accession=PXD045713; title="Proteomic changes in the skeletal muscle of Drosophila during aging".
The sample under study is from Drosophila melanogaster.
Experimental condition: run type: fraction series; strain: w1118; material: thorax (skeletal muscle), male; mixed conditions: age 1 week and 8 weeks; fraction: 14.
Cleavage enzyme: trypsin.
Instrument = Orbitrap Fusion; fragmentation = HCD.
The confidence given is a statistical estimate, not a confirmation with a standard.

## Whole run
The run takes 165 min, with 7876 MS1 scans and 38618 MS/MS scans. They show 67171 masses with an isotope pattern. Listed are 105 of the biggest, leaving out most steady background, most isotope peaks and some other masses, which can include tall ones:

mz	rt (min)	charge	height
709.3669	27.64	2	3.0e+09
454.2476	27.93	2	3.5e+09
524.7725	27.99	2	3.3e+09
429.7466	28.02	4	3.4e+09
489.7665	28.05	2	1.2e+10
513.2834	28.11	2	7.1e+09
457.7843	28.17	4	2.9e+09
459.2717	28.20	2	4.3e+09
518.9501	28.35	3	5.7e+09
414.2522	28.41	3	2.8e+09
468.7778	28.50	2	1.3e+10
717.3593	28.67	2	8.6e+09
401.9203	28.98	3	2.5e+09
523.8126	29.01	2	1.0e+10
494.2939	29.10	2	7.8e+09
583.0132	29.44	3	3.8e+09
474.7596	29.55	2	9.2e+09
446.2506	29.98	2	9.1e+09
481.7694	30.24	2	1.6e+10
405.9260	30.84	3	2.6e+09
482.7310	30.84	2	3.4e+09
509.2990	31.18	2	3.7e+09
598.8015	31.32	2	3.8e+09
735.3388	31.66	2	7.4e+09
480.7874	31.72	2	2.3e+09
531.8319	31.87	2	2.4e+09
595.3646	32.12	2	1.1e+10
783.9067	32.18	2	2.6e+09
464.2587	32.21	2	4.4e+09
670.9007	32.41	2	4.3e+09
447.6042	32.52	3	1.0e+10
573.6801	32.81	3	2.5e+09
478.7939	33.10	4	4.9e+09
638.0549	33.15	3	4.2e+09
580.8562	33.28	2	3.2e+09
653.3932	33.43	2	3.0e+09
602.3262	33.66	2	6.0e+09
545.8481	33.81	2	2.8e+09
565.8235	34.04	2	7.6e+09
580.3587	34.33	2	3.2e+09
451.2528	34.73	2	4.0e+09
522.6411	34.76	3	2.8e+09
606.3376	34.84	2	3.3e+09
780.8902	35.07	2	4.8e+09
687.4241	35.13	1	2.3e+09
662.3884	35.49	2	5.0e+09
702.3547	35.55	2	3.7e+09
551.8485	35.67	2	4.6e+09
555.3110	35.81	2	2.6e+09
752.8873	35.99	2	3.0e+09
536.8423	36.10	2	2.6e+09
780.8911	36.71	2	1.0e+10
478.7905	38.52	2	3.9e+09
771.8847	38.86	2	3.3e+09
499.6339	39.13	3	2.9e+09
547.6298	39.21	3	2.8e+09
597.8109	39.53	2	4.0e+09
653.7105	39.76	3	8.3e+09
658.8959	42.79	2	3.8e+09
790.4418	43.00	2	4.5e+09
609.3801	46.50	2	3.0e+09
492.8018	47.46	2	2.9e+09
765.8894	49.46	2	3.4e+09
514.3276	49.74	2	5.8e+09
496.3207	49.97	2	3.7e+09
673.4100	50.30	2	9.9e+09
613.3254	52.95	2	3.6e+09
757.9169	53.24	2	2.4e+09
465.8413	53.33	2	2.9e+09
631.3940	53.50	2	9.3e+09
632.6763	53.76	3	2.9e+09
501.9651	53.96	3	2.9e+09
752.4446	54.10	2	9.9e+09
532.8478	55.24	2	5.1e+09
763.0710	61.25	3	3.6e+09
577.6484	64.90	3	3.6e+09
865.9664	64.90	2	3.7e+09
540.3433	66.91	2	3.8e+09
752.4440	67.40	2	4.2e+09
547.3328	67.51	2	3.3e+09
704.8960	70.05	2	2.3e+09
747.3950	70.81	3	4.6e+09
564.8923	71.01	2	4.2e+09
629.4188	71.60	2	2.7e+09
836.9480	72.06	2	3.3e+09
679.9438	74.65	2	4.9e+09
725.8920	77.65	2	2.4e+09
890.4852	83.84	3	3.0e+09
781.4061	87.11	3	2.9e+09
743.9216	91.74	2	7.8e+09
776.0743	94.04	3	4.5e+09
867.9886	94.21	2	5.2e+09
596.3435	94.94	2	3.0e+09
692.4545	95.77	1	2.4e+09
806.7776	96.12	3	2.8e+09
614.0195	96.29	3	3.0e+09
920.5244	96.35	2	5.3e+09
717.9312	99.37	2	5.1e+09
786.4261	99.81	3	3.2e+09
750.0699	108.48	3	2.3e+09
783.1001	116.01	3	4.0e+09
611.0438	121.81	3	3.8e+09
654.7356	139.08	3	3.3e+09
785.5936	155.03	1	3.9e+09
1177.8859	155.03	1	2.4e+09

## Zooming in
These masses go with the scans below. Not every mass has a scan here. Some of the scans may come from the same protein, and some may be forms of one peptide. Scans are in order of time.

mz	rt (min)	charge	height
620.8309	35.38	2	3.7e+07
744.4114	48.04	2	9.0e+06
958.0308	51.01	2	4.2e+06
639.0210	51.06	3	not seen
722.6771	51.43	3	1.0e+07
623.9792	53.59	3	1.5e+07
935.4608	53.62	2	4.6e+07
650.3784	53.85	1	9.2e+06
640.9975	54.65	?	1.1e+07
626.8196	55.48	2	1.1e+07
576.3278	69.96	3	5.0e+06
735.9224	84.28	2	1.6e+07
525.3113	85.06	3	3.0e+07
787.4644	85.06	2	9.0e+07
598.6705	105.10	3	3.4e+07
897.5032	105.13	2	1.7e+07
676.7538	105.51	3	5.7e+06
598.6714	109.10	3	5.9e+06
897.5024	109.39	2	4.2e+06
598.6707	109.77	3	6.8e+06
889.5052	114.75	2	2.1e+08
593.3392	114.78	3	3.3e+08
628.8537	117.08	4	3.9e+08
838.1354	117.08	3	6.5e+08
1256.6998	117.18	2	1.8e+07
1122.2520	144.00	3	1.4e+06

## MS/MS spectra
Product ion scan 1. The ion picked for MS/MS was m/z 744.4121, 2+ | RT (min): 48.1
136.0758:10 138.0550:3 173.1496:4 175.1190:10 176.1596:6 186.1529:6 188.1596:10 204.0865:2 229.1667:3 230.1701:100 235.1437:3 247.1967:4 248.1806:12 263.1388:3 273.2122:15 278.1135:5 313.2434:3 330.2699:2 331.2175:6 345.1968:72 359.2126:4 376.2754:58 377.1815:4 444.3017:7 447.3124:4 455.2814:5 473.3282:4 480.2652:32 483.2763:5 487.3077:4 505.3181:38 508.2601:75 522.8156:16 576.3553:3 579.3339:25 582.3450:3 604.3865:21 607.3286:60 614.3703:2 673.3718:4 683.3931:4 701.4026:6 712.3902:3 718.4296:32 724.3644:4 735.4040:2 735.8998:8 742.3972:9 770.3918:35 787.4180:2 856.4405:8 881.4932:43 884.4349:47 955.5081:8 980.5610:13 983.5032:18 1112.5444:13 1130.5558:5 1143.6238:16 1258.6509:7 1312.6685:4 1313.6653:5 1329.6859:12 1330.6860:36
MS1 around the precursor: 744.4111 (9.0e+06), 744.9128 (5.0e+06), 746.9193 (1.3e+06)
Ion assignments: 376.28 = y1 +K[+229.1629]; 505.32 = y2 +E; 604.39 = y3 +V; 718.43 = y4 +N; 881.49 = y5 +Y; 980.56 = y6 +V; 1143.62 = y7 +Y; 345.20 = b1 +[+229.1629]-D; 508.26 = b2 +Y; 607.33 = b3 +V; 770.39 = b4 +Y; 884.43 = b5 +N; 983.50 = b6 +V; 1112.54 = b7 +E; 487.31 = y2-H2O; 701.40 = y4-NH3; 480.27 = a2; 579.33 = a3; 742.40 = a4; 856.44 = a5; 955.51 = a6; 735.40 = precursor-H2O++; 735.90 = precursor-NH3++; 235.14 = internal YV-CO; 263.14 = internal YV; 278.11 = internal YN; 377.18 = internal VYN; 136.08 = imm. Y; 230.17 = whole tag
Assignment: [+229.1629]-DYVYNVEK[+229.1629]
Match confidence: confident
Source protein: alpha-glucosidase (CG14935, A9UND4)

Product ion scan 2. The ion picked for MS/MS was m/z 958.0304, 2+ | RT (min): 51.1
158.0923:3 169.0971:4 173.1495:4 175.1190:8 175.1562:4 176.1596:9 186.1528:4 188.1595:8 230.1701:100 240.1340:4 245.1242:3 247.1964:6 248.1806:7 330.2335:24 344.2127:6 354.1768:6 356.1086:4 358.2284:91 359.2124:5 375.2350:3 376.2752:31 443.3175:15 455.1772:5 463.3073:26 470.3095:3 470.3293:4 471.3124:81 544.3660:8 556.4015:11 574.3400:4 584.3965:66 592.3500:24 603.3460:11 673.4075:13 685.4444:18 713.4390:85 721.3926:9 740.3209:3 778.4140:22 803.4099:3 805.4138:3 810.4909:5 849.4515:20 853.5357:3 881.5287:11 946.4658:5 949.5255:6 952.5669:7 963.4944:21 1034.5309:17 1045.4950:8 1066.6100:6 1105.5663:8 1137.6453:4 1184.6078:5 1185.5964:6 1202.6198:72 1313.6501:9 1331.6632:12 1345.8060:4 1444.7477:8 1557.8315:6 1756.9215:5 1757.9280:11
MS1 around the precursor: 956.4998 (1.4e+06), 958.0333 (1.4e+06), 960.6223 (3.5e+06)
Ion assignments: 376.28 = y1 +K[+229.1629]; 463.31 = y2 +S; 592.35 = y3 +E; 721.39 = y4 +E; 778.41 = y5 +G; 849.45 = y6 +A; 963.49 = y7 +N; 1034.53 = y8 +A; 1105.57 = y9 +A; 1202.62 = y10 +P; 1331.66 = y11 +E; 1444.75 = y12 +L; 1557.83 = y13 +L; 358.23 = b1 +[+229.1629]-Q; 471.31 = b2 +L; 584.40 = b3 +L; 713.44 = b4 +E; 810.49 = b5 +P; 881.53 = b6 +A; 952.57 = b7 +A; 1066.61 = b8 +N; 1137.65 = b9 +A; 574.34 = y3-H2O; 946.47 = y7-NH3; 1184.61 = y10-H2O; 1185.60 = y10-NH3; 1313.65 = y11-H2O; 330.23 = a1; 443.32 = a2; 556.40 = a3; 685.44 = a4; 853.54 = a6; 949.53 = precursor-NH3++; 169.10 = internal PA; 240.13 = internal PAA; 354.18 = internal PAAN; 230.17 = whole tag
Assignment: [+229.1629]-QLLEPAANAGEESK[+229.1629]
Match confidence: confident
Source protein: LD45607p (CG31879, Q7KTG0)

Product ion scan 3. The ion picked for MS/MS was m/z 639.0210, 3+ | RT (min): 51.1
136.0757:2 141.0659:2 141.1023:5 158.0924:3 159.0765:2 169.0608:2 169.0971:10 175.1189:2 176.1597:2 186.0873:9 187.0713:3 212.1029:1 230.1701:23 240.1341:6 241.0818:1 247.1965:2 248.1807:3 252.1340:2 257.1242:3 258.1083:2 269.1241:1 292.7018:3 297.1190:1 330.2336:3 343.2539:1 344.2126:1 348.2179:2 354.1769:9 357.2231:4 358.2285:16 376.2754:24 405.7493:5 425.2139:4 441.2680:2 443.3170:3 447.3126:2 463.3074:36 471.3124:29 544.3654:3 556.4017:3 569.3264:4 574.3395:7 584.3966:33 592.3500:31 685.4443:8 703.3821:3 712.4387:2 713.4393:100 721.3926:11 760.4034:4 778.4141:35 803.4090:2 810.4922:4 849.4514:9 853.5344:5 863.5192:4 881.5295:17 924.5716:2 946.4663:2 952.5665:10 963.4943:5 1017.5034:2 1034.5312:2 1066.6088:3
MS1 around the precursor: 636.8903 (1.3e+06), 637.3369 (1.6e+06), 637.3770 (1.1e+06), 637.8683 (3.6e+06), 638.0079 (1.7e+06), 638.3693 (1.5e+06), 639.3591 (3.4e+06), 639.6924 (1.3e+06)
Same neutral mass as scan 2, in a different charge state and at about the same time. Shared peaks include that scan's y1, y2, y3, y4, y5, y6, y7 and y8.
Ion assignments: 376.28 = y1 +K[+229.1629]; 463.31 = y2 +S; 592.35 = y3 +E; 721.39 = y4 +E; 778.41 = y5 +G; 849.45 = y6 +A; 963.49 = y7 +N; 1034.53 = y8 +A; 358.23 = b1 +[+229.1629]-Q; 471.31 = b2 +L; 584.40 = b3 +L; 713.44 = b4 +E; 810.49 = b5 +P; 881.53 = b6 +A; 952.57 = b7 +A; 1066.61 = b8 +N; 574.34 = y3-H2O; 703.38 = y4-H2O; 760.40 = y5-H2O; 946.47 = y7-NH3; 1017.50 = y8-NH3; 863.52 = b6-H2O; 330.23 = a1; 443.32 = a2; 556.40 = a3; 685.44 = a4; 853.53 = a6; 924.57 = a7; 141.10 = internal PA-CO; 158.09 = internal AN-CO; 159.08 = internal GE-CO; 169.06 = internal GE-H2O; 169.10 = internal PA; 186.09 = internal AN; 187.07 = internal GE; 240.13 = internal PAA; 257.12 = internal AAN; 258.11 = internal AGE; 354.18 = internal PAAN; 425.21 = internal PAANA; 230.17 = whole tag
Assignment: [+229.1629]-QLLEPAANAGEESK[+229.1629]
Match confidence: confident
Source protein: LD45607p (CG31879, Q7KTG0)

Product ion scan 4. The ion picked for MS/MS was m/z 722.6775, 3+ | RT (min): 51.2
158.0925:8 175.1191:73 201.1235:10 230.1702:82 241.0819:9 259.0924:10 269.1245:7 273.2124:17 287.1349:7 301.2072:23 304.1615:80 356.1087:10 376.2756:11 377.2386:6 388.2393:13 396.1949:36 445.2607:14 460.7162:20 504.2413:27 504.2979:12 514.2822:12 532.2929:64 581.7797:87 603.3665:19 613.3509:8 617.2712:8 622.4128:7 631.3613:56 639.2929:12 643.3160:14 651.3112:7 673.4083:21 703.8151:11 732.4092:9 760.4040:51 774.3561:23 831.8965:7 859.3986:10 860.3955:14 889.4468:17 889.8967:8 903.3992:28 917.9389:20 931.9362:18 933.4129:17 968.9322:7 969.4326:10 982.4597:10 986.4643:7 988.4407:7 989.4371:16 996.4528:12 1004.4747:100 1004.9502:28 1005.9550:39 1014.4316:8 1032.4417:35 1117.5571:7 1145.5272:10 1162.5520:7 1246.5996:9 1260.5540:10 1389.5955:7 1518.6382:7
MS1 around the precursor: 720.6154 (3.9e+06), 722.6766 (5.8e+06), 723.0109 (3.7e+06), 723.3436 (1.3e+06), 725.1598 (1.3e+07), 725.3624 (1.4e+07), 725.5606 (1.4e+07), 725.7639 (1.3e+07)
Ion assignments: 175.12 = y1 +R; 304.16 = y2 +E; 504.24 = y4 +AE; 396.19 = y6++ +MR; 460.72 = y7++ +E; 1162.55 = y9 +IE; 581.78 = y9++; 639.29 = y10++ +D; 703.82 = y11++ +E; 889.90 = y15++; 933.41 = y16++ +S; 301.21 = b1 +[+229.1629]-A; 388.24 = b2 +S; 445.26 = b3 +G; 532.29 = b4 +S; 631.36 = b5 +V; 760.40 = b6 +E; 889.45 = b7 +E; 1004.47 = b8 +D; 1117.56 = b9 +I; 1246.60 = b10 +E; 831.90 = b13++ +EMR; 931.94 = b15++ +AE; 996.45 = b16++ +E; 158.09 = y1-NH3; 287.13 = y2-NH3; 643.32 = y5-NH3; 774.36 = y6-NH3; 903.40 = y7-NH3; 1032.44 = y8-NH3; 1145.53 = y9-NH3; 1260.55 = y10-NH3; 1389.60 = y11-NH3; 1518.64 = y12-NH3; 514.28 = b4-H2O; 613.35 = b5-H2O; 986.46 = b8-H2O; 273.21 = a1; 504.30 = a4; 603.37 = a5; 732.41 = a6; 241.08 = internal EE-H2O; 259.09 = internal EE; 230.17 = whole tag
Assignment: [+229.1629]-ASGSVEEDIEEMRAEER
Match confidence: confident
Source protein: Glucose transporter type 1 (Glut1, Q8IRI6)

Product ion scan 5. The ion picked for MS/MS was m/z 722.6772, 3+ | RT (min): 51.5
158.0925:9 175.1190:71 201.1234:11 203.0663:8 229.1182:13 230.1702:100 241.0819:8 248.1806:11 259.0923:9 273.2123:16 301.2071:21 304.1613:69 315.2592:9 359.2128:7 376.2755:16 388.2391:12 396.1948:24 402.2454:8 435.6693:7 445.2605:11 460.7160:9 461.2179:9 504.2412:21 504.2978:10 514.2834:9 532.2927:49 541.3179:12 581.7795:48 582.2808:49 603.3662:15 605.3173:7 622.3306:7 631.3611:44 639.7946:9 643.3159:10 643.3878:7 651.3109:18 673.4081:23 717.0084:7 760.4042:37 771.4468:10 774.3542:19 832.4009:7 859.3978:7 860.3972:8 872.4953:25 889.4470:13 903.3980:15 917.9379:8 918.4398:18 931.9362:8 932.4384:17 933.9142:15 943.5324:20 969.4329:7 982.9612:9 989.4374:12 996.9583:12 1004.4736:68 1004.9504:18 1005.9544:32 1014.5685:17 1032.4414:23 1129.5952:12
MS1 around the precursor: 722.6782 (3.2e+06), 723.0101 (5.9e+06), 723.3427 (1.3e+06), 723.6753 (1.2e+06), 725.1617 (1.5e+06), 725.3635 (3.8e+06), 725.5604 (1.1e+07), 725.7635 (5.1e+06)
The same precursor as scan 4 and at about the same time. The peaks in common include scan 4's b8, b15++, y1, y2, y4, y6++, y7++ and y9++.
Ion assignments: 175.12 = y1 +R; 304.16 = y2 +E; 504.24 = y4 +AE; 396.19 = y6++ +MR; 460.72 = y7++ +E; 581.78 = y9++ +IE; 301.21 = b1 +[+229.1629]-A; 388.24 = b2 +S; 445.26 = b3 +G; 532.29 = b4 +S; 631.36 = b5 +V; 760.40 = b6 +E; 889.45 = b7 +E; 1004.47 = b8 +D; 931.94 = b15++; 158.09 = y1-NH3; 643.32 = y5-NH3; 774.35 = y6-NH3; 903.40 = y7-NH3; 1032.44 = y8-NH3; 514.28 = b4-H2O; 273.21 = a1; 504.30 = a4; 603.37 = a5; 717.01 = precursor-NH3+++; 201.12 = internal VE-CO; 229.12 = internal VE; 241.08 = internal EE-H2O; 259.09 = internal EE; 230.17 = whole tag; 461.22 = y7++ isotope; 582.28 = y9++ isotope; 932.44 = b15++ isotope
Assignment: [+229.1629]-ASGSVEEDIEEMRAEER
Match confidence: confident
Source protein: Glucose transporter type 1 (Glut1, Q8IRI6)

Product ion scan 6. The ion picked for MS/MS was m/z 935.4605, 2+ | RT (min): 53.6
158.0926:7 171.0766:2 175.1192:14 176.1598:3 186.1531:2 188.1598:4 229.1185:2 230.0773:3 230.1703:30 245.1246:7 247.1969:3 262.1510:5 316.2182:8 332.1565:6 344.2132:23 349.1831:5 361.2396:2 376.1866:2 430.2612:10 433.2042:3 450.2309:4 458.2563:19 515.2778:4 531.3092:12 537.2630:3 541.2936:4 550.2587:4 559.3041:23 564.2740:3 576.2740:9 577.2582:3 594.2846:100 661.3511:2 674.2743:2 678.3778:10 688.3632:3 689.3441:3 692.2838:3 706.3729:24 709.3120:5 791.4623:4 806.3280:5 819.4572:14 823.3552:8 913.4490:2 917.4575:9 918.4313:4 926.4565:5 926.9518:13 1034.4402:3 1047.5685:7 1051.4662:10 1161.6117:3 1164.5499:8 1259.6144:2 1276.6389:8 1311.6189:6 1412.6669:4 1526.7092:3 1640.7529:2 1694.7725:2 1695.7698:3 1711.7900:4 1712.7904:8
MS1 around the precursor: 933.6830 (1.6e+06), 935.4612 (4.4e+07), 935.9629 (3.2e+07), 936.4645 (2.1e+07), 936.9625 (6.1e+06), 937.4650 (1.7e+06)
Ion assignments: 175.12 = y1 +R; 262.15 = y2 +S; 349.18 = y3 +S; 450.23 = y4 +T; 537.26 = y5 +S; 594.28 = y6 +G; 709.31 = y7 +D; 823.36 = y8 +N; 1051.47 = y10 +DI; 1164.55 = y11 +L; 1311.62 = y12 +F; 1412.67 = y13 +T; 1526.71 = y14 +N; 344.21 = b1 +[+229.1629]-N; 458.26 = b2 +N; 559.30 = b3 +T; 706.37 = b4 +F; 819.46 = b5 +L; 1047.57 = b7 +DI; 1161.61 = b8 +N; 1276.64 = b9 +D; 158.09 = y1-NH3; 245.12 = y2-NH3; 332.16 = y3-NH3; 433.20 = y4-NH3; 576.27 = y6-H2O; 577.26 = y6-NH3; 692.28 = y7-NH3; 806.33 = y8-NH3; 918.43 = y9-H2O; 1034.44 = y10-NH3; 541.29 = b3-H2O; 688.36 = b4-H2O; 689.34 = b4-NH3; 917.46 = b6-NH3; 1259.61 = b9-NH3; 316.22 = a1; 430.26 = a2; 531.31 = a3; 678.38 = a4; 791.46 = a5; 926.46 = precursor-H2O++; 926.95 = precursor-NH3++; 229.12 = internal LD; 230.08 = internal ND; 376.19 = internal FLD; 230.17 = whole tag
Assignment: [+229.1629]-NNTFLDINDGSTSSR
Match confidence: confident
Source protein: asparagine--tRNA ligase (AsnRS-m, Q7JZR5)

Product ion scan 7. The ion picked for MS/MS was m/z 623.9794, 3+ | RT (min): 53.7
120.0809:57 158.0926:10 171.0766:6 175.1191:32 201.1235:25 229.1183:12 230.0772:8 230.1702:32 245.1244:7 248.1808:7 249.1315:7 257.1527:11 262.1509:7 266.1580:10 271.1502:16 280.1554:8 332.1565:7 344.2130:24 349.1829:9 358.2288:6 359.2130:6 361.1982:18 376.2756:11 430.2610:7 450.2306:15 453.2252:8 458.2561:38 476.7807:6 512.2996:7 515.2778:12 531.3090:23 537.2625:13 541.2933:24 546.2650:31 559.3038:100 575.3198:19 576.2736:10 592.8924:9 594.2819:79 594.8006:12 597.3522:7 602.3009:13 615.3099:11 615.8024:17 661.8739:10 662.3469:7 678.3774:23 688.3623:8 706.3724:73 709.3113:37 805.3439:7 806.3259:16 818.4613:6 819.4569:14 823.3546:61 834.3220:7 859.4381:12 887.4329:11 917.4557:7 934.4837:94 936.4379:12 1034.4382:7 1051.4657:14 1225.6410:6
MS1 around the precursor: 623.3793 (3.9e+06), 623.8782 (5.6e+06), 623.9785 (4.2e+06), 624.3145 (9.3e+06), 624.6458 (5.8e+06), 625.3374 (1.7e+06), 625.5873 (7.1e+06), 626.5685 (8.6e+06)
Same neutral mass as scan 6, at another charge and at about the same time. Recurring here: that scan's y2, y3, y4, y5, y6, y7, y8 and y10.
Ion assignments: 175.12 = y1 +R; 262.15 = y2 +S; 349.18 = y3 +S; 450.23 = y4 +T; 537.26 = y5 +S; 594.28 = y6 +G; 709.31 = y7 +D; 823.35 = y8 +N; 936.44 = y9 +I; 1051.47 = y10 +D; 344.21 = b1 +[+229.1629]-N; 458.26 = b2 +N; 559.30 = b3 +T; 706.37 = b4 +F; 819.46 = b5 +L; 934.48 = b6 +D; 158.09 = y1-NH3; 245.12 = y2-NH3; 332.16 = y3-NH3; 576.27 = y6-H2O; 805.34 = y8-H2O; 806.33 = y8-NH3; 1034.44 = y10-NH3; 541.29 = b3-H2O; 688.36 = b4-H2O; 917.46 = b6-NH3; 430.26 = a2; 531.31 = a3; 678.38 = a4; 201.12 = internal LD-CO; 229.12 = internal LD; 230.08 = internal ND; 120.08 = imm. F; 230.17 = whole tag
Assignment: [+229.1629]-NNTFLDINDGSTSSR
Match confidence: confident
Source protein: asparagine--tRNA ligase (AsnRS-m, Q7JZR5)

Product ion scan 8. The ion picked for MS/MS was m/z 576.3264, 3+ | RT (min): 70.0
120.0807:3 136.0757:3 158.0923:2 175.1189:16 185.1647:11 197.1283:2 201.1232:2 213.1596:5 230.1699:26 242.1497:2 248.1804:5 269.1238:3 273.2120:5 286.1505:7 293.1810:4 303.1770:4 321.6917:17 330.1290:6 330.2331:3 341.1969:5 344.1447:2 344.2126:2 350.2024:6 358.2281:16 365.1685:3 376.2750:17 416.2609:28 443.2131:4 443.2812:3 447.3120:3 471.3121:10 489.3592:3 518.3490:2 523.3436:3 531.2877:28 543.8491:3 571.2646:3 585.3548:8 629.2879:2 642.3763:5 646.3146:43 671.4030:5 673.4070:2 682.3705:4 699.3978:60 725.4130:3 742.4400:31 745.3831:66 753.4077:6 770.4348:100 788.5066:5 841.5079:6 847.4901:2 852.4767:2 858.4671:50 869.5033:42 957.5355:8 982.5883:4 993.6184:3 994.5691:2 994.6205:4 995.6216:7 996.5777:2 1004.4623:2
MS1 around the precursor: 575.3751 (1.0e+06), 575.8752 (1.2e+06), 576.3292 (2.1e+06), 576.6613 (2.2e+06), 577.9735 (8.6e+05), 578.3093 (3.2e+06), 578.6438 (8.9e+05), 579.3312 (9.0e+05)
Ion assignments: 175.12 = y1 +R; 303.18 = y2 +Q; 416.26 = y3 +L; 531.29 = y4 +D; 646.31 = y5 +D; 745.38 = y6 +V; 858.47 = y7 +I; 957.54 = y8 +V; 358.23 = b1 +[+229.1629]-Q; 471.31 = b2 +L; 585.35 = b3 +N; 642.38 = b4 +G; 699.40 = b5 +G; 770.43 = b6 +A; 869.50 = b7 +V; 982.59 = b8 +I; 158.09 = y1-NH3; 286.15 = y2-NH3; 629.29 = y5-NH3; 682.37 = b5-NH3; 753.41 = b6-NH3; 852.48 = b7-NH3; 330.23 = a1; 671.40 = a5; 742.44 = a6; 841.51 = a7; 185.16 = internal VI-CO; 213.16 = internal VI; 242.15 = internal LQ; 330.13 = internal VDD; 344.14 = internal DDL; 443.21 = internal IVDD; 230.17 = whole tag
Assignment: [+229.1629]-QLNGGAVIVDDLQR
Match confidence: confident
Source protein: Acyl-CoA synthetase X1 R (Acsx1R, Q9VDU3)

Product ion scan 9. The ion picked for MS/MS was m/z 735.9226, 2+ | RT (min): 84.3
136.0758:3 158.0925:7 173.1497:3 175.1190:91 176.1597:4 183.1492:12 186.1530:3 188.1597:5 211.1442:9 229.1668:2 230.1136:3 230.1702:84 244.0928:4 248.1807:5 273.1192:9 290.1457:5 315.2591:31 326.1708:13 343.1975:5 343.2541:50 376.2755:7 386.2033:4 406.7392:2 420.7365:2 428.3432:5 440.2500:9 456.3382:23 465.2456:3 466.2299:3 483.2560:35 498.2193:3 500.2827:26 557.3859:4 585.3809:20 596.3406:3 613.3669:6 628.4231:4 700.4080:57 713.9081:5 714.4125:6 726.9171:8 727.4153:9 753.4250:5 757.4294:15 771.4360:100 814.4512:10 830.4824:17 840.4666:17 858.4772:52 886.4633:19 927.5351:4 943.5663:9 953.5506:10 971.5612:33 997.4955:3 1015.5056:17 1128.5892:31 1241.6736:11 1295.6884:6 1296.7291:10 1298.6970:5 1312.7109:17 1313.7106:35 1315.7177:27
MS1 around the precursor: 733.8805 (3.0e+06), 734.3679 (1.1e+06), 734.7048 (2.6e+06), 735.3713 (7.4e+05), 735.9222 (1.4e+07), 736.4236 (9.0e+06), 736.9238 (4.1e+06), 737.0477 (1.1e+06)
Ion assignments: 175.12 = y1 +R; 290.15 = y2 +D; 500.28 = y4 +PL; 613.37 = y5 +L; 714.41 = y6 +T; 771.44 = y7 +G; 886.46 = y8 +D; 1015.51 = y9 +E; 1128.59 = y10 +L; 343.25 = b1 +[+229.1629]-L; 456.34 = b2 +L; 585.38 = b3 +E; 700.41 = b4 +D; 757.43 = b5 +G; 858.48 = b6 +T; 971.56 = b7 +L; 1296.73 = b10 +PLD; 158.09 = y1-NH3; 273.12 = y2-NH3; 386.20 = y3-NH3; 483.26 = y4-NH3; 596.34 = y5-NH3; 753.43 = y7-H2O; 997.50 = y9-H2O; 840.47 = b6-H2O; 953.55 = b7-H2O; 315.26 = a1; 428.34 = a2; 557.39 = a3; 830.48 = a6; 943.57 = a7; 726.92 = precursor-H2O++; 727.42 = precursor-NH3++; 183.15 = internal LP-CO; 211.14 = internal LP; 326.17 = internal PLD; 230.17 = whole tag
Assignment: [+229.1629]-LLEDGTLPLDR
Match confidence: confident
Source protein: Deoxyribonuclease TATDN1 (CG3308, Q95TA7)

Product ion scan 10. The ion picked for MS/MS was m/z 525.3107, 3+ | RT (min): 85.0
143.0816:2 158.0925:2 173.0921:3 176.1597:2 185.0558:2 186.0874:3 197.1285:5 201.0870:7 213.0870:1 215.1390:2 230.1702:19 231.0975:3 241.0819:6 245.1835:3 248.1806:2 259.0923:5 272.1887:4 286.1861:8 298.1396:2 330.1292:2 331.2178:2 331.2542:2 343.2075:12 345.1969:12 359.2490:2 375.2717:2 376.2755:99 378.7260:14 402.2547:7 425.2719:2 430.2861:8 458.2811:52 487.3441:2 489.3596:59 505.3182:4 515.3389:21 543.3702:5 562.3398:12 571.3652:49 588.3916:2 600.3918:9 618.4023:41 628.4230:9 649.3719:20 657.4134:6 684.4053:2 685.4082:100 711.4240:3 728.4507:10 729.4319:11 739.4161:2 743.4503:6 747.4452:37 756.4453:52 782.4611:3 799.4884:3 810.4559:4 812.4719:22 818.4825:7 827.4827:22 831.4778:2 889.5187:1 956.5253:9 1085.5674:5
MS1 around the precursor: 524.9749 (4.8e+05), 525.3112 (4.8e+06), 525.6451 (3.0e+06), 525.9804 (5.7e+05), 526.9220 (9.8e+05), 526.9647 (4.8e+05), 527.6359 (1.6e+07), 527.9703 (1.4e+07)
Ion assignments: 376.28 = y1 +K[+229.1629]; 489.36 = y2 +L; 245.18 = y2++; 618.40 = y3 +E; 747.45 = y4 +E; 818.48 = y5 +A; 889.52 = y6 +A; 345.20 = b1 +[+229.1629]-D; 458.28 = b2 +L; 571.37 = b3 +I; 685.41 = b4 +N; 756.45 = b5 +A; 827.48 = b6 +A; 956.53 = b7 +E; 1085.57 = b8 +E; 359.25 = y1-NH3; 600.39 = y3-H2O; 729.43 = y4-H2O; 739.42 = b5-NH3; 810.46 = b6-NH3; 430.29 = a2; 543.37 = a3; 657.41 = a4; 728.45 = a5; 799.49 = a6; 143.08 = internal AA; 158.09 = internal NA-CO; 173.09 = internal AE-CO; 186.09 = internal NA; 201.09 = internal AE; 231.10 = internal EE-CO; 241.08 = internal EE-H2O; 259.09 = internal EE; 330.13 = internal AEE; 230.17 = whole tag
Assignment: [+229.1629]-DLINAAEELK[+229.1629]
Match confidence: confident
Source protein: LD45607p (CG31879, Q7KTG0)

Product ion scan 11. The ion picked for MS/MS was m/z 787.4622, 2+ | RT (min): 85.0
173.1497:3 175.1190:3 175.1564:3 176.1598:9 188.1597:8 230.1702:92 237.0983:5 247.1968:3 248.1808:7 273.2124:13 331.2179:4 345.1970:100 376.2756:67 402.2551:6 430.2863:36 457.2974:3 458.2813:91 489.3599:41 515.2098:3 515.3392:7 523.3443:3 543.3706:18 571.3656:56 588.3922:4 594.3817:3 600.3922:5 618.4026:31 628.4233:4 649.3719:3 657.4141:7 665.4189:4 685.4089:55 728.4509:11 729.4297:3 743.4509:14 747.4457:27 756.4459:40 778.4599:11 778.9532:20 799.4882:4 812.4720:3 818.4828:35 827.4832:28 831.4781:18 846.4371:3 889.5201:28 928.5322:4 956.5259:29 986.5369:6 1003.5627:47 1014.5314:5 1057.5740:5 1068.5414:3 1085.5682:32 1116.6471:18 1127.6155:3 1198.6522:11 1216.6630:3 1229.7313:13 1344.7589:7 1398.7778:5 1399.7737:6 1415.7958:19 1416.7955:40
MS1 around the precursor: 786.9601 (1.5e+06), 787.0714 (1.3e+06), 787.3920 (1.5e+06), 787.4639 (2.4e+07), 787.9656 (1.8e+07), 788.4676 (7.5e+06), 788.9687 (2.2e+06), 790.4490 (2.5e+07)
The same neutral mass as scan 10, at another charge and at about the same time. Shared peaks include scan 10's b7, b8, y1, y2, y3, y4, y5 and y6.
Ion assignments: 376.28 = y1 +K[+229.1629]; 489.36 = y2 +L; 618.40 = y3 +E; 747.45 = y4 +E; 818.48 = y5 +A; 889.52 = y6 +A; 1003.56 = y7 +N; 1116.65 = y8 +I; 1229.73 = y9 +L; 345.20 = b1 +[+229.1629]-D; 458.28 = b2 +L; 571.37 = b3 +I; 685.41 = b4 +N; 756.45 = b5 +A; 827.48 = b6 +A; 956.53 = b7 +E; 1085.57 = b8 +E; 1198.65 = b9 +L; 600.39 = y3-H2O; 729.43 = y4-H2O; 986.54 = y7-NH3; 1068.54 = b8-NH3; 430.29 = a2; 543.37 = a3; 657.41 = a4; 728.45 = a5; 799.49 = a6; 928.53 = a7; 1057.57 = a8; 778.46 = precursor-H2O++; 778.95 = precursor-NH3++; 230.17 = whole tag
Assignment: [+229.1629]-DLINAAEELK[+229.1629]
Match confidence: confident
Source protein: LD45607p (CG31879, Q7KTG0)

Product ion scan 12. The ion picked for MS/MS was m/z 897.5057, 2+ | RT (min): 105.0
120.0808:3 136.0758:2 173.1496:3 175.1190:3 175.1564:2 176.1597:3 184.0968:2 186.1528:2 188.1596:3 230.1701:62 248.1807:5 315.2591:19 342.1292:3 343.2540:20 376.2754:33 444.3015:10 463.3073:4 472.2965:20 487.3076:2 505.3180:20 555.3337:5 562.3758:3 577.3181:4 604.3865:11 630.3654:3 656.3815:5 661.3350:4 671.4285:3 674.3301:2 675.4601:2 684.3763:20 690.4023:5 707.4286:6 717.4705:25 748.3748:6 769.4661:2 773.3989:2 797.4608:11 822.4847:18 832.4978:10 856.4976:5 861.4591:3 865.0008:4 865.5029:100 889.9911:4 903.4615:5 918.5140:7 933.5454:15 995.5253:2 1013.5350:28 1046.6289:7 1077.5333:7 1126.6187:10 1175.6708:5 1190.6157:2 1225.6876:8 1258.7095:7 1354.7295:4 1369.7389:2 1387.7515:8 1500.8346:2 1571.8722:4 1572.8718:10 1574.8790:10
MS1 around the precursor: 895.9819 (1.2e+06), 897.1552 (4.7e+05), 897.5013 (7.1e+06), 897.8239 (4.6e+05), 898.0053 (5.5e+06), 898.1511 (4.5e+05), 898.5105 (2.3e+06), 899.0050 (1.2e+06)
Ion assignments: 376.28 = y1 +K[+229.1629]; 505.32 = y2 +E; 604.39 = y3 +V; 717.47 = y4 +L; 832.50 = y5 +D; 933.55 = y6 +T; 1046.63 = y7 +I; 1175.67 = y8 +E; 343.25 = b1 +[+229.1629]-I; 472.30 = b2 +E; 748.37 = b4 +M[+15.9949]E; 861.46 = b5 +I; 1077.53 = b7 +TD; 1190.62 = b8 +L; 487.31 = y2-H2O; 1258.71 = y9-CH4SO; 1387.75 = y10-CH4SO; 555.33 = b3-CH4SO; 684.38 = b4-CH4SO; 797.46 = b5-CH4SO; 1013.54 = b7-CH4SO; 1126.62 = b8-CH4SO; 1225.69 = b9-CH4SO; 1354.73 = b10-CH4SO; 315.26 = a1; 444.30 = a2; 865.50 = precursor-CH4SO++; 230.17 = whole tag
Assignment: [+229.1629]-IEM[+15.9949]EITDLVEK[+229.1629]
Match confidence: confident
Source protein: Tropomodulin, isoform N (tmod, A0A0B4K6N4)

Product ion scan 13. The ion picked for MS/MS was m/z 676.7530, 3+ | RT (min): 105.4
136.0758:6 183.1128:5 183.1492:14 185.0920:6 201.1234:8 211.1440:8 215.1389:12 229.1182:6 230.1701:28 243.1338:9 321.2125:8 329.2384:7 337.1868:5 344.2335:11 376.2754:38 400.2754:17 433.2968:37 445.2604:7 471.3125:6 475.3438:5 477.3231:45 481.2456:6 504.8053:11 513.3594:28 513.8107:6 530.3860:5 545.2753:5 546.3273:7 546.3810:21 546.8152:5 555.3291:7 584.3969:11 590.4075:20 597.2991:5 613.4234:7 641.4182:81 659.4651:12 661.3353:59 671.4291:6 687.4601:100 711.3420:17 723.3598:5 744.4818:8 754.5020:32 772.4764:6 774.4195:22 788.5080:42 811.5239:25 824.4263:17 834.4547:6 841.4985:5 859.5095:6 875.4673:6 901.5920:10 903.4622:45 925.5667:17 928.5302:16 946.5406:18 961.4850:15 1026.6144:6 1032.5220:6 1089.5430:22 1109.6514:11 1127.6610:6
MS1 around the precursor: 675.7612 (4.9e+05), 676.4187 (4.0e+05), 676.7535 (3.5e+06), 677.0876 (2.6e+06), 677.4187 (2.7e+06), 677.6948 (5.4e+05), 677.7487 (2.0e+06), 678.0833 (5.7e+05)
Ion assignments: 376.28 = y1 +K[+229.1629]; 477.32 = y2 +T; 590.41 = y3 +L; 687.46 = y4 +P; 344.23 = y4++; 788.51 = y5 +T; 901.59 = y6 +I; 329.24 = b1 +[+229.1629]-V; 400.28 = b2 +A; 513.36 = b3 +L; 641.42 = b4 +Q; 754.50 = b5 +I; 811.52 = b6 +G; 925.57 = b7 +N; 1026.61 = b8 +T; 1127.66 = b9 +T; 841.50 = y14-H2O++; 1109.65 = b9-H2O; 613.42 = a4; 183.15 = internal PL-CO; 211.14 = internal PL; 215.14 = internal TI; 230.17 = whole tag
Assignment: [+229.1629]-VALQIGNTTITPLTK[+229.1629]
Match confidence: confident
Source protein: LD13895p (velo, Q9VRY4)

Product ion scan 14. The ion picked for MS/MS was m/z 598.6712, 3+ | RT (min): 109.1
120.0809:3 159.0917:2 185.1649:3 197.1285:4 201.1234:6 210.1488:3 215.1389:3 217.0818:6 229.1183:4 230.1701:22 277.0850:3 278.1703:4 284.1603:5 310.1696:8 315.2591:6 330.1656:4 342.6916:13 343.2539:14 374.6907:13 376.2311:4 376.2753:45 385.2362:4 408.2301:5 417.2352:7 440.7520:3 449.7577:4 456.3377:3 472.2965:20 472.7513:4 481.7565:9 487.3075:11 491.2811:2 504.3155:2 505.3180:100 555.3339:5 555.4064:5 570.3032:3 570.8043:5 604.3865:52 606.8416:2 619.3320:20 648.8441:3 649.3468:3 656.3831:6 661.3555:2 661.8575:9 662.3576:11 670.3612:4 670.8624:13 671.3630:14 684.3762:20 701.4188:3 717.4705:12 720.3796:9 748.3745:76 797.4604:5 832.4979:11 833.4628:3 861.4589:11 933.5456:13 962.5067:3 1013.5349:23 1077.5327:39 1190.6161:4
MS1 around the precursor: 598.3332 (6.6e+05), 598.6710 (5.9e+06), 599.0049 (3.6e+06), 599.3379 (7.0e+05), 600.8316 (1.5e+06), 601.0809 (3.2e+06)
Same neutral mass as scan 12, at another charge, but 4 min later. Recurring here: that scan's b7, b8, y1, y2, y3, y4, y5 and y6.
Ion assignments: 376.28 = y1 +K[+229.1629]; 505.32 = y2 +E; 604.39 = y3 +V; 717.47 = y4 +L; 832.50 = y5 +D; 933.55 = y6 +T; 661.86 = y9++ +M[+15.9949]EI; 343.25 = b1 +[+229.1629]-I; 472.30 = b2 +E; 619.33 = b3 +M[+15.9949]; 748.37 = b4 +E; 861.46 = b5 +I; 962.51 = b6 +T; 1077.53 = b7 +D; 1190.62 = b8 +L; 487.31 = y2-H2O; 555.33 = b3-CH4SO; 684.38 = b4-CH4SO; 797.46 = b5-CH4SO; 1013.53 = b7-CH4SO; 315.26 = a1; 720.38 = a4; 833.46 = a5; 197.13 = internal IT-H2O; 201.12 = internal DL-CO; 215.14 = internal IT; 217.08 = internal TD; 229.12 = internal DL; 277.09 = internal EM[+15.9949]; 330.17 = internal ITD; 230.17 = whole tag; 662.36 = y9++ isotope
Assignment: [+229.1629]-IEM[+15.9949]EITDLVEK[+229.1629]
Match confidence: confident
Source protein: Tropomodulin, isoform N (tmod, A0A0B4K6N4)

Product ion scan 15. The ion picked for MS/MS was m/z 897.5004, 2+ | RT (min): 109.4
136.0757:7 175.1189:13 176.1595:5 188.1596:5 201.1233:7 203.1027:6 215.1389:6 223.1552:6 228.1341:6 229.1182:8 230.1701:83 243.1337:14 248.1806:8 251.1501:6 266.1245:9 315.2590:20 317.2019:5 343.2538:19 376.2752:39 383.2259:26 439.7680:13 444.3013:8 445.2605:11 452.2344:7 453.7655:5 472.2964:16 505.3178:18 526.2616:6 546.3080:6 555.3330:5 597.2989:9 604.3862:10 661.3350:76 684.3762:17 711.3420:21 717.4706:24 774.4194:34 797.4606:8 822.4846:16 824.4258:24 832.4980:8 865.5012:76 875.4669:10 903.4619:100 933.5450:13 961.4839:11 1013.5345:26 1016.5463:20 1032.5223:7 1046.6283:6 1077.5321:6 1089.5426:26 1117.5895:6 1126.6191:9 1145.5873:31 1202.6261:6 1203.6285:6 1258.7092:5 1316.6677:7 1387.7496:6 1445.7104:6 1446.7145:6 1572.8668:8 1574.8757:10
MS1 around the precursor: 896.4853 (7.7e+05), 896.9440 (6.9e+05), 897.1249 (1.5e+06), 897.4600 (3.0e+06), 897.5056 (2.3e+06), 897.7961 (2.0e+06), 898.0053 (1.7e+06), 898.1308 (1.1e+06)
Same neutral mass as scan 14, in a different charge state and at about the same time. The peaks in common include that scan's b2, b7, y1, y2, y3, y4, y5 and y6.
Ion assignments: 376.28 = y1 +K[+229.1629]; 505.32 = y2 +E; 604.39 = y3 +V; 717.47 = y4 +L; 832.50 = y5 +D; 933.55 = y6 +T; 1046.63 = y7 +I; 343.25 = b1 +[+229.1629]-I; 472.30 = b2 +E; 1077.53 = b7; 1258.71 = y9-CH4SO; 1387.75 = y10-CH4SO; 555.33 = b3-CH4SO; 684.38 = b4-CH4SO; 797.46 = b5-CH4SO; 1013.53 = b7-CH4SO; 1126.62 = b8-CH4SO; 315.26 = a1; 444.30 = a2; 865.50 = precursor-CH4SO++; 230.17 = whole tag
Assignment: [+229.1629]-IEM[+15.9949]EITDLVEK[+229.1629]
Match confidence: confident
Source protein: Tropomodulin, isoform N (tmod, A0A0B4K6N4)
Apparently also in the isolation window: [+229.1629]-SQTDLELEVENLGAHLNAYTSR (3+, m/z 897.13): 175.12 = y1; 445.26 = b2; 526.26 = y4; 546.31 = b3; 597.30 = y5; 661.34 = b4; 711.34 = y6; 774.42 = b5; 824.43 = y7; 903.46 = b6; 961.48 = y8; 1016.55 = b7; 1032.52 = y9; 1089.54 = y10; 1145.59 = b8; 1202.63 = y11; 1316.67 = y12; 1445.71 = y13

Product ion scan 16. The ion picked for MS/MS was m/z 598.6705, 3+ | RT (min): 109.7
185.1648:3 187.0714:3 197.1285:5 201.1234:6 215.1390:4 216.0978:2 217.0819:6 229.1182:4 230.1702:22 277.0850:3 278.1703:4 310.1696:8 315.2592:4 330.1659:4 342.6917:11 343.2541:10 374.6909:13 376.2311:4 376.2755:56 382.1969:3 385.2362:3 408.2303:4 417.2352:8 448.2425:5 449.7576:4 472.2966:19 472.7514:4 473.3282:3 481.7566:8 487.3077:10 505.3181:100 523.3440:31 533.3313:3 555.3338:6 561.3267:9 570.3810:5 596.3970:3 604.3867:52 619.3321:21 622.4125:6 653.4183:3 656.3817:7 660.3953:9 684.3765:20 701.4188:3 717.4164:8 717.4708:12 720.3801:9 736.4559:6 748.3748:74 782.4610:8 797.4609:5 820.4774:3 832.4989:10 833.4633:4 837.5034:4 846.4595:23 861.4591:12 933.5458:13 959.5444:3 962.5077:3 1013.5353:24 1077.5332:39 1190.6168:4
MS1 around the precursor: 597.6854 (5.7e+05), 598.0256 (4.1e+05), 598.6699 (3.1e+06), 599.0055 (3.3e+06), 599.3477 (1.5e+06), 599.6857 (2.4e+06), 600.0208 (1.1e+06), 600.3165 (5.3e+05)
The same precursor as scan 14. Shared peaks include scan 14's b7, b8, y1, y2, y3, y4, y5 and y6.
Ion assignments: 376.28 = y1 +K[+229.1629]; 505.32 = y2 +E; 604.39 = y3 +V; 717.47 = y4 +L; 832.50 = y5 +D; 933.55 = y6 +T; 343.25 = b1 +[+229.1629]-I; 472.30 = b2 +E; 619.33 = b3 +M[+15.9949]; 748.37 = b4 +E; 861.46 = b5 +I; 962.51 = b6 +T; 1077.53 = b7 +D; 1190.62 = b8 +L; 487.31 = y2-H2O; 555.33 = b3-CH4SO; 684.38 = b4-CH4SO; 797.46 = b5-CH4SO; 1013.54 = b7-CH4SO; 315.26 = a1; 720.38 = a4; 833.46 = a5; 197.13 = internal IT-H2O; 201.12 = internal DL-CO; 215.14 = internal IT; 217.08 = internal TD; 229.12 = internal DL; 277.09 = internal EM[+15.9949]; 330.17 = internal ITD; 230.17 = whole tag
Assignment: [+229.1629]-IEM[+15.9949]EITDLVEK[+229.1629]
Match confidence: confident
Source protein: Tropomodulin, isoform N (tmod, A0A0B4K6N4)

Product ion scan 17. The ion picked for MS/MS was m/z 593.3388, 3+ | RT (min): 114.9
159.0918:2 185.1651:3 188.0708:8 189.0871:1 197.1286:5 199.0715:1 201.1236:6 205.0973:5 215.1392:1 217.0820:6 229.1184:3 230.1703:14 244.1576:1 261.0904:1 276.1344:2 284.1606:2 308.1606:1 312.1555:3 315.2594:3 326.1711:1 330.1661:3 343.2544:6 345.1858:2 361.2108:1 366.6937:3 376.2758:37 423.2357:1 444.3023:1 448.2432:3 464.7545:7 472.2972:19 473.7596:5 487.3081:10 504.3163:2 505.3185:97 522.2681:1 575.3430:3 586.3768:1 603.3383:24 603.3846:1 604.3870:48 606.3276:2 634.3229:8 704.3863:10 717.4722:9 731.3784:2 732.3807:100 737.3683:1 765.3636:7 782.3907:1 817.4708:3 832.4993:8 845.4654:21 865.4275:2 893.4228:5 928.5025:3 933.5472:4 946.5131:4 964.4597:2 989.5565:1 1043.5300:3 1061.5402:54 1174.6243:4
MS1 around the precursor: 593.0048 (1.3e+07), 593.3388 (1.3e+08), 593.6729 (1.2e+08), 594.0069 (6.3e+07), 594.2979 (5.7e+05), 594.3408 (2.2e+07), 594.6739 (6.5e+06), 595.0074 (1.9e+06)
Relative to scan 15, this peptide measures about 15.99 Da lighter. Shared peaks include scan 15's b1, b2, y1, y2, y3, y4, y5 and y6. Moved by the same mass: scan 15's b7 to 1061.54.
Ion assignments: 376.28 = y1 +K[+229.1629]; 505.32 = y2 +E; 604.39 = y3 +V; 717.47 = y4 +L; 832.50 = y5 +D; 933.55 = y6 +T; 343.25 = b1 +[+229.1629]-I; 472.30 = b2 +E; 603.34 = b3 +M; 732.38 = b4 +E; 845.47 = b5 +I; 946.51 = b6 +T; 1061.54 = b7 +D; 1174.62 = b8 +L; 487.31 = y2-H2O; 244.16 = y2-H2O++; 586.38 = y3-H2O; 928.50 = b6-H2O; 1043.53 = b7-H2O; 315.26 = a1; 444.30 = a2; 575.34 = a3; 704.39 = a4; 817.47 = a5; 189.09 = internal TD-CO; 197.13 = internal IT-H2O; 199.07 = internal TD-H2O; 201.12 = internal DL-CO; 215.14 = internal IT; 217.08 = internal TD; 229.12 = internal DL; 261.09 = internal EM; 312.16 = internal ITD-H2O; 330.17 = internal ITD; 230.17 = whole tag
Assignment: [+229.1629]-IEMEITDLVEK[+229.1629]
Match confidence: confident
Source protein: Tropomodulin, isoform N (tmod, A0A0B4K6N4)

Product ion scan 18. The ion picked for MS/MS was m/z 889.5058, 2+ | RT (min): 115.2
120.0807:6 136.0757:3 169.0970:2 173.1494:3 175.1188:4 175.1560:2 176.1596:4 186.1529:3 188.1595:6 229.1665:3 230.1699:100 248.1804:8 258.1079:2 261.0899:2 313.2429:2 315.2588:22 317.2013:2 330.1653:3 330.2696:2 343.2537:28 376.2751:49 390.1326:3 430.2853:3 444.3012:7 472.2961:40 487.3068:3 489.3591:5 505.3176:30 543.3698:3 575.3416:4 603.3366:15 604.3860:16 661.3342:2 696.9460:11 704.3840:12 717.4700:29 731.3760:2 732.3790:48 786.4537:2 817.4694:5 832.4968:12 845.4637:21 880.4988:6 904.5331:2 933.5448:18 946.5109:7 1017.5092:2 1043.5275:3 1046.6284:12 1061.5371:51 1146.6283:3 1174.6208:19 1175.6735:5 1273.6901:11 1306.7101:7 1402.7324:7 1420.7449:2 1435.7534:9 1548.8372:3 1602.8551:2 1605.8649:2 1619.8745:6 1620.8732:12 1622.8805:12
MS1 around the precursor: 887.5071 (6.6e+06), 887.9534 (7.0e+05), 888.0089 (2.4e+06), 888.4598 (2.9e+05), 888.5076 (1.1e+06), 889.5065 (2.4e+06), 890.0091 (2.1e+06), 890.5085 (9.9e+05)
Same neutral mass as scan 17, in a different charge state and at about the same time. The peaks in common include that scan's b7, b8, y1, y2, y3, y4, y5 and y6.
Ion assignments: 376.28 = y1 +K[+229.1629]; 505.32 = y2 +E; 604.39 = y3 +V; 717.47 = y4 +L; 832.50 = y5 +D; 933.54 = y6 +T; 1046.63 = y7 +I; 1175.67 = y8 +E; 1306.71 = y9 +M; 1435.75 = y10 +E; 343.25 = b1 +[+229.1629]-I; 472.30 = b2 +E; 603.34 = b3 +M; 732.38 = b4 +E; 845.46 = b5 +I; 946.51 = b6 +T; 1061.54 = b7 +D; 1174.62 = b8 +L; 1273.69 = b9 +V; 1402.73 = b10 +E; 487.31 = y2-H2O; 1043.53 = b7-H2O; 315.26 = a1; 444.30 = a2; 575.34 = a3; 704.38 = a4; 817.47 = a5; 1146.63 = a8; 880.50 = precursor-H2O++; 261.09 = internal EM; 330.17 = internal ITD; 390.13 = internal EME; 230.17 = whole tag
Assignment: [+229.1629]-IEMEITDLVEK[+229.1629]
Match confidence: confident
Source protein: Tropomodulin, isoform N (tmod, A0A0B4K6N4)

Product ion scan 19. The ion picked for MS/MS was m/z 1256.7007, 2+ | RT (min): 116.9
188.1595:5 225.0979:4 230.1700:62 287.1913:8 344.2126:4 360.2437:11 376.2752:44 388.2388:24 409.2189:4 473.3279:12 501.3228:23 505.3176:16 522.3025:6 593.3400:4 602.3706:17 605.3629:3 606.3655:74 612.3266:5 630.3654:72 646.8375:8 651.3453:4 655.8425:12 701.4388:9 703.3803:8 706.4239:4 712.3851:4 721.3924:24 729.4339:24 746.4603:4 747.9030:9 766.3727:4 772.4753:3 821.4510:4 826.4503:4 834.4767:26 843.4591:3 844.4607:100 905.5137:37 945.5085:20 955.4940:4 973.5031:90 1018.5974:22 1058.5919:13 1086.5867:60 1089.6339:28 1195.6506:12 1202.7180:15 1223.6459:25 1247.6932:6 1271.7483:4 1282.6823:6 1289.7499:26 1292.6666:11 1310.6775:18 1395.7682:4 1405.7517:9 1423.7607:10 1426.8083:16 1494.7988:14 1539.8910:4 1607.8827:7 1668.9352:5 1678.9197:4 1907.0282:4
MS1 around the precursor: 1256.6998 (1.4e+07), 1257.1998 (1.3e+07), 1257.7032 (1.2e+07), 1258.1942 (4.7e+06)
Ion assignments: 376.28 = y1 +K[+229.1629]; 505.32 = y2 +E; 606.37 = y3 +T; 721.39 = y4 +D; 834.48 = y5 +L; 905.51 = y6 +A; 1018.60 = y7 +L; 1089.63 = y8 +A; 1202.72 = y9 +L; 1289.75 = y10 +S; 1426.81 = y11 +H; 1539.89 = y12 +L; 1668.94 = y13 +E; 287.19 = b1 +[+229.1629]-G; 388.24 = b2 +T; 501.32 = b3 +L; 630.37 = b4 +E; 729.43 = b5 +V; 844.46 = b6 +D; 973.50 = b7 +E; 1086.59 = b8 +L; 1223.65 = b9 +H; 612.33 = b9++; 1310.68 = b10 +S; 655.84 = b10++; 1423.76 = b11 +L; 712.39 = b11++; 1494.80 = b12 +A; 747.90 = b12++; 1607.88 = b13 +L; 1678.92 = b14 +A; 1907.03 = b16 +LD; 703.38 = y4-H2O; 1271.75 = y10-H2O; 826.45 = b6-H2O; 955.49 = b7-H2O; 1292.67 = b10-H2O; 646.84 = b10-H2O++; 1405.75 = b11-H2O; 360.24 = a2; 473.33 = a3; 602.37 = a4; 701.44 = a5; 945.51 = a7; 1058.59 = a8; 1195.65 = a9; 1282.68 = a10; 1395.77 = a11; 1247.69 = precursor-H2O++; 225.10 = internal HS; 409.22 = internal HSLA; 230.17 = whole tag
Assignment: [+229.1629]-GTLEVDELHSLALALDTEK[+229.1629]
Match confidence: confident
Source protein: Ferritin light chain (Fer2LCH, Q9VA83)

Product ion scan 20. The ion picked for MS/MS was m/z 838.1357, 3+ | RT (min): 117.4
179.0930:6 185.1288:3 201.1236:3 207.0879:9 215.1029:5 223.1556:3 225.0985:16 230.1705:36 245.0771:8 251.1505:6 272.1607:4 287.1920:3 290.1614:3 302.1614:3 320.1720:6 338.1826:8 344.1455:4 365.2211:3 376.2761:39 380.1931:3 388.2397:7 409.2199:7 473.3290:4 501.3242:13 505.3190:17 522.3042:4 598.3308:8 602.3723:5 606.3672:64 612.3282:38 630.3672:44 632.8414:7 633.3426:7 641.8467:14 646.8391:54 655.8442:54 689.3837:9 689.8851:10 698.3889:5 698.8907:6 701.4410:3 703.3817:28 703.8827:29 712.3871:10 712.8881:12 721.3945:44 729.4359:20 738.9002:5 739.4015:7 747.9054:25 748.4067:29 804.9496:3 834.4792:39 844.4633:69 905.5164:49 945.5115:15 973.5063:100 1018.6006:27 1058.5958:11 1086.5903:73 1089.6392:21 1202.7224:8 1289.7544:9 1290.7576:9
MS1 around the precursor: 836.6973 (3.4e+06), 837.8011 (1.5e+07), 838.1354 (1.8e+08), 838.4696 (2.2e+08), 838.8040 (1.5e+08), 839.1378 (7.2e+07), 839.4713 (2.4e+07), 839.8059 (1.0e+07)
Same neutral mass as scan 19, at another charge. Shared peaks include scan 19's y3, y4, y5, y6, y7, y8, y9 and y10.
Ion assignments: 376.28 = y1 +K[+229.1629]; 505.32 = y2 +E; 606.37 = y3 +T; 721.39 = y4 +D; 834.48 = y5 +L; 905.52 = y6 +A; 1018.60 = y7 +L; 1089.64 = y8 +A; 1202.72 = y9 +L; 1289.75 = y10 +S; 287.19 = b1 +[+229.1629]-G; 388.24 = b2 +T; 501.32 = b3 +L; 630.37 = b4 +E; 729.44 = b5 +V; 844.46 = b6 +D; 973.51 = b7 +E; 1086.59 = b8 +L; 612.33 = b9++ +H; 655.84 = b10++ +S; 712.39 = b11++ +L; 747.91 = b12++ +A; 703.38 = y4-H2O; 646.84 = b10-H2O++; 738.90 = b12-H2O++; 473.33 = a3; 602.37 = a4; 701.44 = a5; 945.51 = a7; 1058.60 = a8; 185.13 = internal LA; 201.12 = internal SL; 207.09 = internal HS-H2O; 215.10 = internal VD; 223.16 = internal LH-CO; 225.10 = internal HS; 245.08 = internal DE; 251.15 = internal LH; 272.16 = internal SLA; 320.17 = internal LHS-H2O; 338.18 = internal LHS; 344.15 = internal EVD; 380.19 = internal ELH; 409.22 = internal HSLA; 230.17 = whole tag; 712.89 = b11++ isotope; 739.40 = b12-H2O++ isotope; 748.41 = b12++ isotope; 1290.76 = y10 isotope
Assignment: [+229.1629]-GTLEVDELHSLALALDTEK[+229.1629]
Match confidence: confident
Source protein: Ferritin light chain (Fer2LCH, Q9VA83)

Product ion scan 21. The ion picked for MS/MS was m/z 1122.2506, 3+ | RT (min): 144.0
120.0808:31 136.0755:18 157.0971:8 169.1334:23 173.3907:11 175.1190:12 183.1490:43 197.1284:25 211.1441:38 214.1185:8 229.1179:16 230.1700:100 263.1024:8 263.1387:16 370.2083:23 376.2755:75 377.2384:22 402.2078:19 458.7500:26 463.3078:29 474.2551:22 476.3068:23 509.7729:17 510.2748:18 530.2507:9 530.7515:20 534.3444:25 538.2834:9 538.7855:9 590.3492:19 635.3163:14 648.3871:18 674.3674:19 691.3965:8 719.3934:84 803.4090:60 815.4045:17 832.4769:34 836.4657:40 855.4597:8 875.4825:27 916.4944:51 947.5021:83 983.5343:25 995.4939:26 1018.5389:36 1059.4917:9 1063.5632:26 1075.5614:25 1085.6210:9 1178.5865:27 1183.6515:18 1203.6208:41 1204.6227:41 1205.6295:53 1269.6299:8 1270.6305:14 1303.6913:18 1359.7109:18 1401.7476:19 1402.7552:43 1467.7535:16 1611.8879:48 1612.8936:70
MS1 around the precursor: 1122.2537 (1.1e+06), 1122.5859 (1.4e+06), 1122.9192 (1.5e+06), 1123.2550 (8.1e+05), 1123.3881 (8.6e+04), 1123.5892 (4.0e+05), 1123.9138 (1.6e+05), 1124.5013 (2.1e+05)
Ion assignments: 376.28 = y1 +K[+229.1629]; 463.31 = y2 +S; 534.34 = y3 +A; 648.39 = y4 +N; 836.47 = y6 +ST; 983.53 = y7 +F; 1183.65 = y9 +SL; 674.37 = b4; 803.41 = b5 +E; 916.49 = b6 +L; 1063.56 = b7 +F; 1178.59 = b8 +D; 120.08 = imm. F; 230.17 = whole tag
Assignment: [+229.1629]-TQSQELFDSTLSTLASGWSLFSTNASK[+229.1629]
Match confidence: probable
Source protein: ADP-ribosylation factor GTPase-activating protein 1 (ArfGAP1, O18358)

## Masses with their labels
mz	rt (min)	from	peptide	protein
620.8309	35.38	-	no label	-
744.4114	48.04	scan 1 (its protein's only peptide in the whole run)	[+229.1629]-DYVYNVEK[+229.1629]	alpha-glucosidase (A9UND4) (rests on one peptide)
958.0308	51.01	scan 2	[+229.1629]-QLLEPAANAGEESK[+229.1629]	LD45607p (Q7KTG0)
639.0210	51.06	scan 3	[+229.1629]-QLLEPAANAGEESK[+229.1629]	LD45607p (Q7KTG0)
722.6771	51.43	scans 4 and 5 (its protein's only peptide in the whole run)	[+229.1629]-ASGSVEEDIEEMRAEER	Glut1 (rests on one peptide)
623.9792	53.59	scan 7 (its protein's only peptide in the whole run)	[+229.1629]-NNTFLDINDGSTSSR	AsnRS-m (rests on one peptide)
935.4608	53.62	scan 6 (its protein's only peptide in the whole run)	[+229.1629]-NNTFLDINDGSTSSR	AsnRS-m (rests on one peptide)
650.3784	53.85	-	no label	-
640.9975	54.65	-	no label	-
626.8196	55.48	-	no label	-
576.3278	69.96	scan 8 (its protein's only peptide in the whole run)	[+229.1629]-QLNGGAVIVDDLQR	Acsx1R (rests on one peptide)
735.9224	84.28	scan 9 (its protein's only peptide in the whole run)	[+229.1629]-LLEDGTLPLDR	Deoxyribonuclease TATDN1 (Q95TA7) (rests on one peptide)
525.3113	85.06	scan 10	[+229.1629]-DLINAAEELK[+229.1629]	LD45607p (Q7KTG0)
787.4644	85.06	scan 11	[+229.1629]-DLINAAEELK[+229.1629]	LD45607p (Q7KTG0)
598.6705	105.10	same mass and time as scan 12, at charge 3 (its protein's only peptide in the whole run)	[+229.1629]-IEM[+15.9949]EITDLVEK[+229.1629]	tmod (rests on one peptide)
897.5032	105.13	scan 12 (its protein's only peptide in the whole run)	[+229.1629]-IEM[+15.9949]EITDLVEK[+229.1629]	tmod (rests on one peptide)
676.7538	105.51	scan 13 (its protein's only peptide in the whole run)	[+229.1629]-VALQIGNTTITPLTK[+229.1629]	velo (rests on one peptide)
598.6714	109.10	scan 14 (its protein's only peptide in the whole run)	[+229.1629]-IEM[+15.9949]EITDLVEK[+229.1629]	tmod (rests on one peptide)
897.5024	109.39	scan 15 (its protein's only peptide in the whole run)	[+229.1629]-IEM[+15.9949]EITDLVEK[+229.1629]	tmod (rests on one peptide)
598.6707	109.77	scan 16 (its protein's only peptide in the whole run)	[+229.1629]-IEM[+15.9949]EITDLVEK[+229.1629]	tmod (rests on one peptide)
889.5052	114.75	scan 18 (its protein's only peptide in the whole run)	[+229.1629]-IEMEITDLVEK[+229.1629]	tmod (rests on one peptide)
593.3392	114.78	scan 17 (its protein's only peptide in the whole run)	[+229.1629]-IEMEITDLVEK[+229.1629]	tmod (rests on one peptide)
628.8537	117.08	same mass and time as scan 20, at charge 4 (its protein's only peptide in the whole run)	[+229.1629]-GTLEVDELHSLALALDTEK[+229.1629]	Fer2LCH (rests on one peptide)
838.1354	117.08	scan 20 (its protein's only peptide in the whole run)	[+229.1629]-GTLEVDELHSLALALDTEK[+229.1629]	Fer2LCH (rests on one peptide)
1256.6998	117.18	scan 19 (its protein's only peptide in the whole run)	[+229.1629]-GTLEVDELHSLALALDTEK[+229.1629]	Fer2LCH (rests on one peptide)
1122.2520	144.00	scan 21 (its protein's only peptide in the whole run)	[+229.1629]-TQSQELFDSTLSTLASGWSLFSTNASK[+229.1629]	ArfGAP1 (rests on one peptide)

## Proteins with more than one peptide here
- Scans 2, 3, 10 and 11: 2 peptides of LD45607p (CG31879, Q7KTG0). These scans cover residues 391-400 and 550-563 of its 570 residues.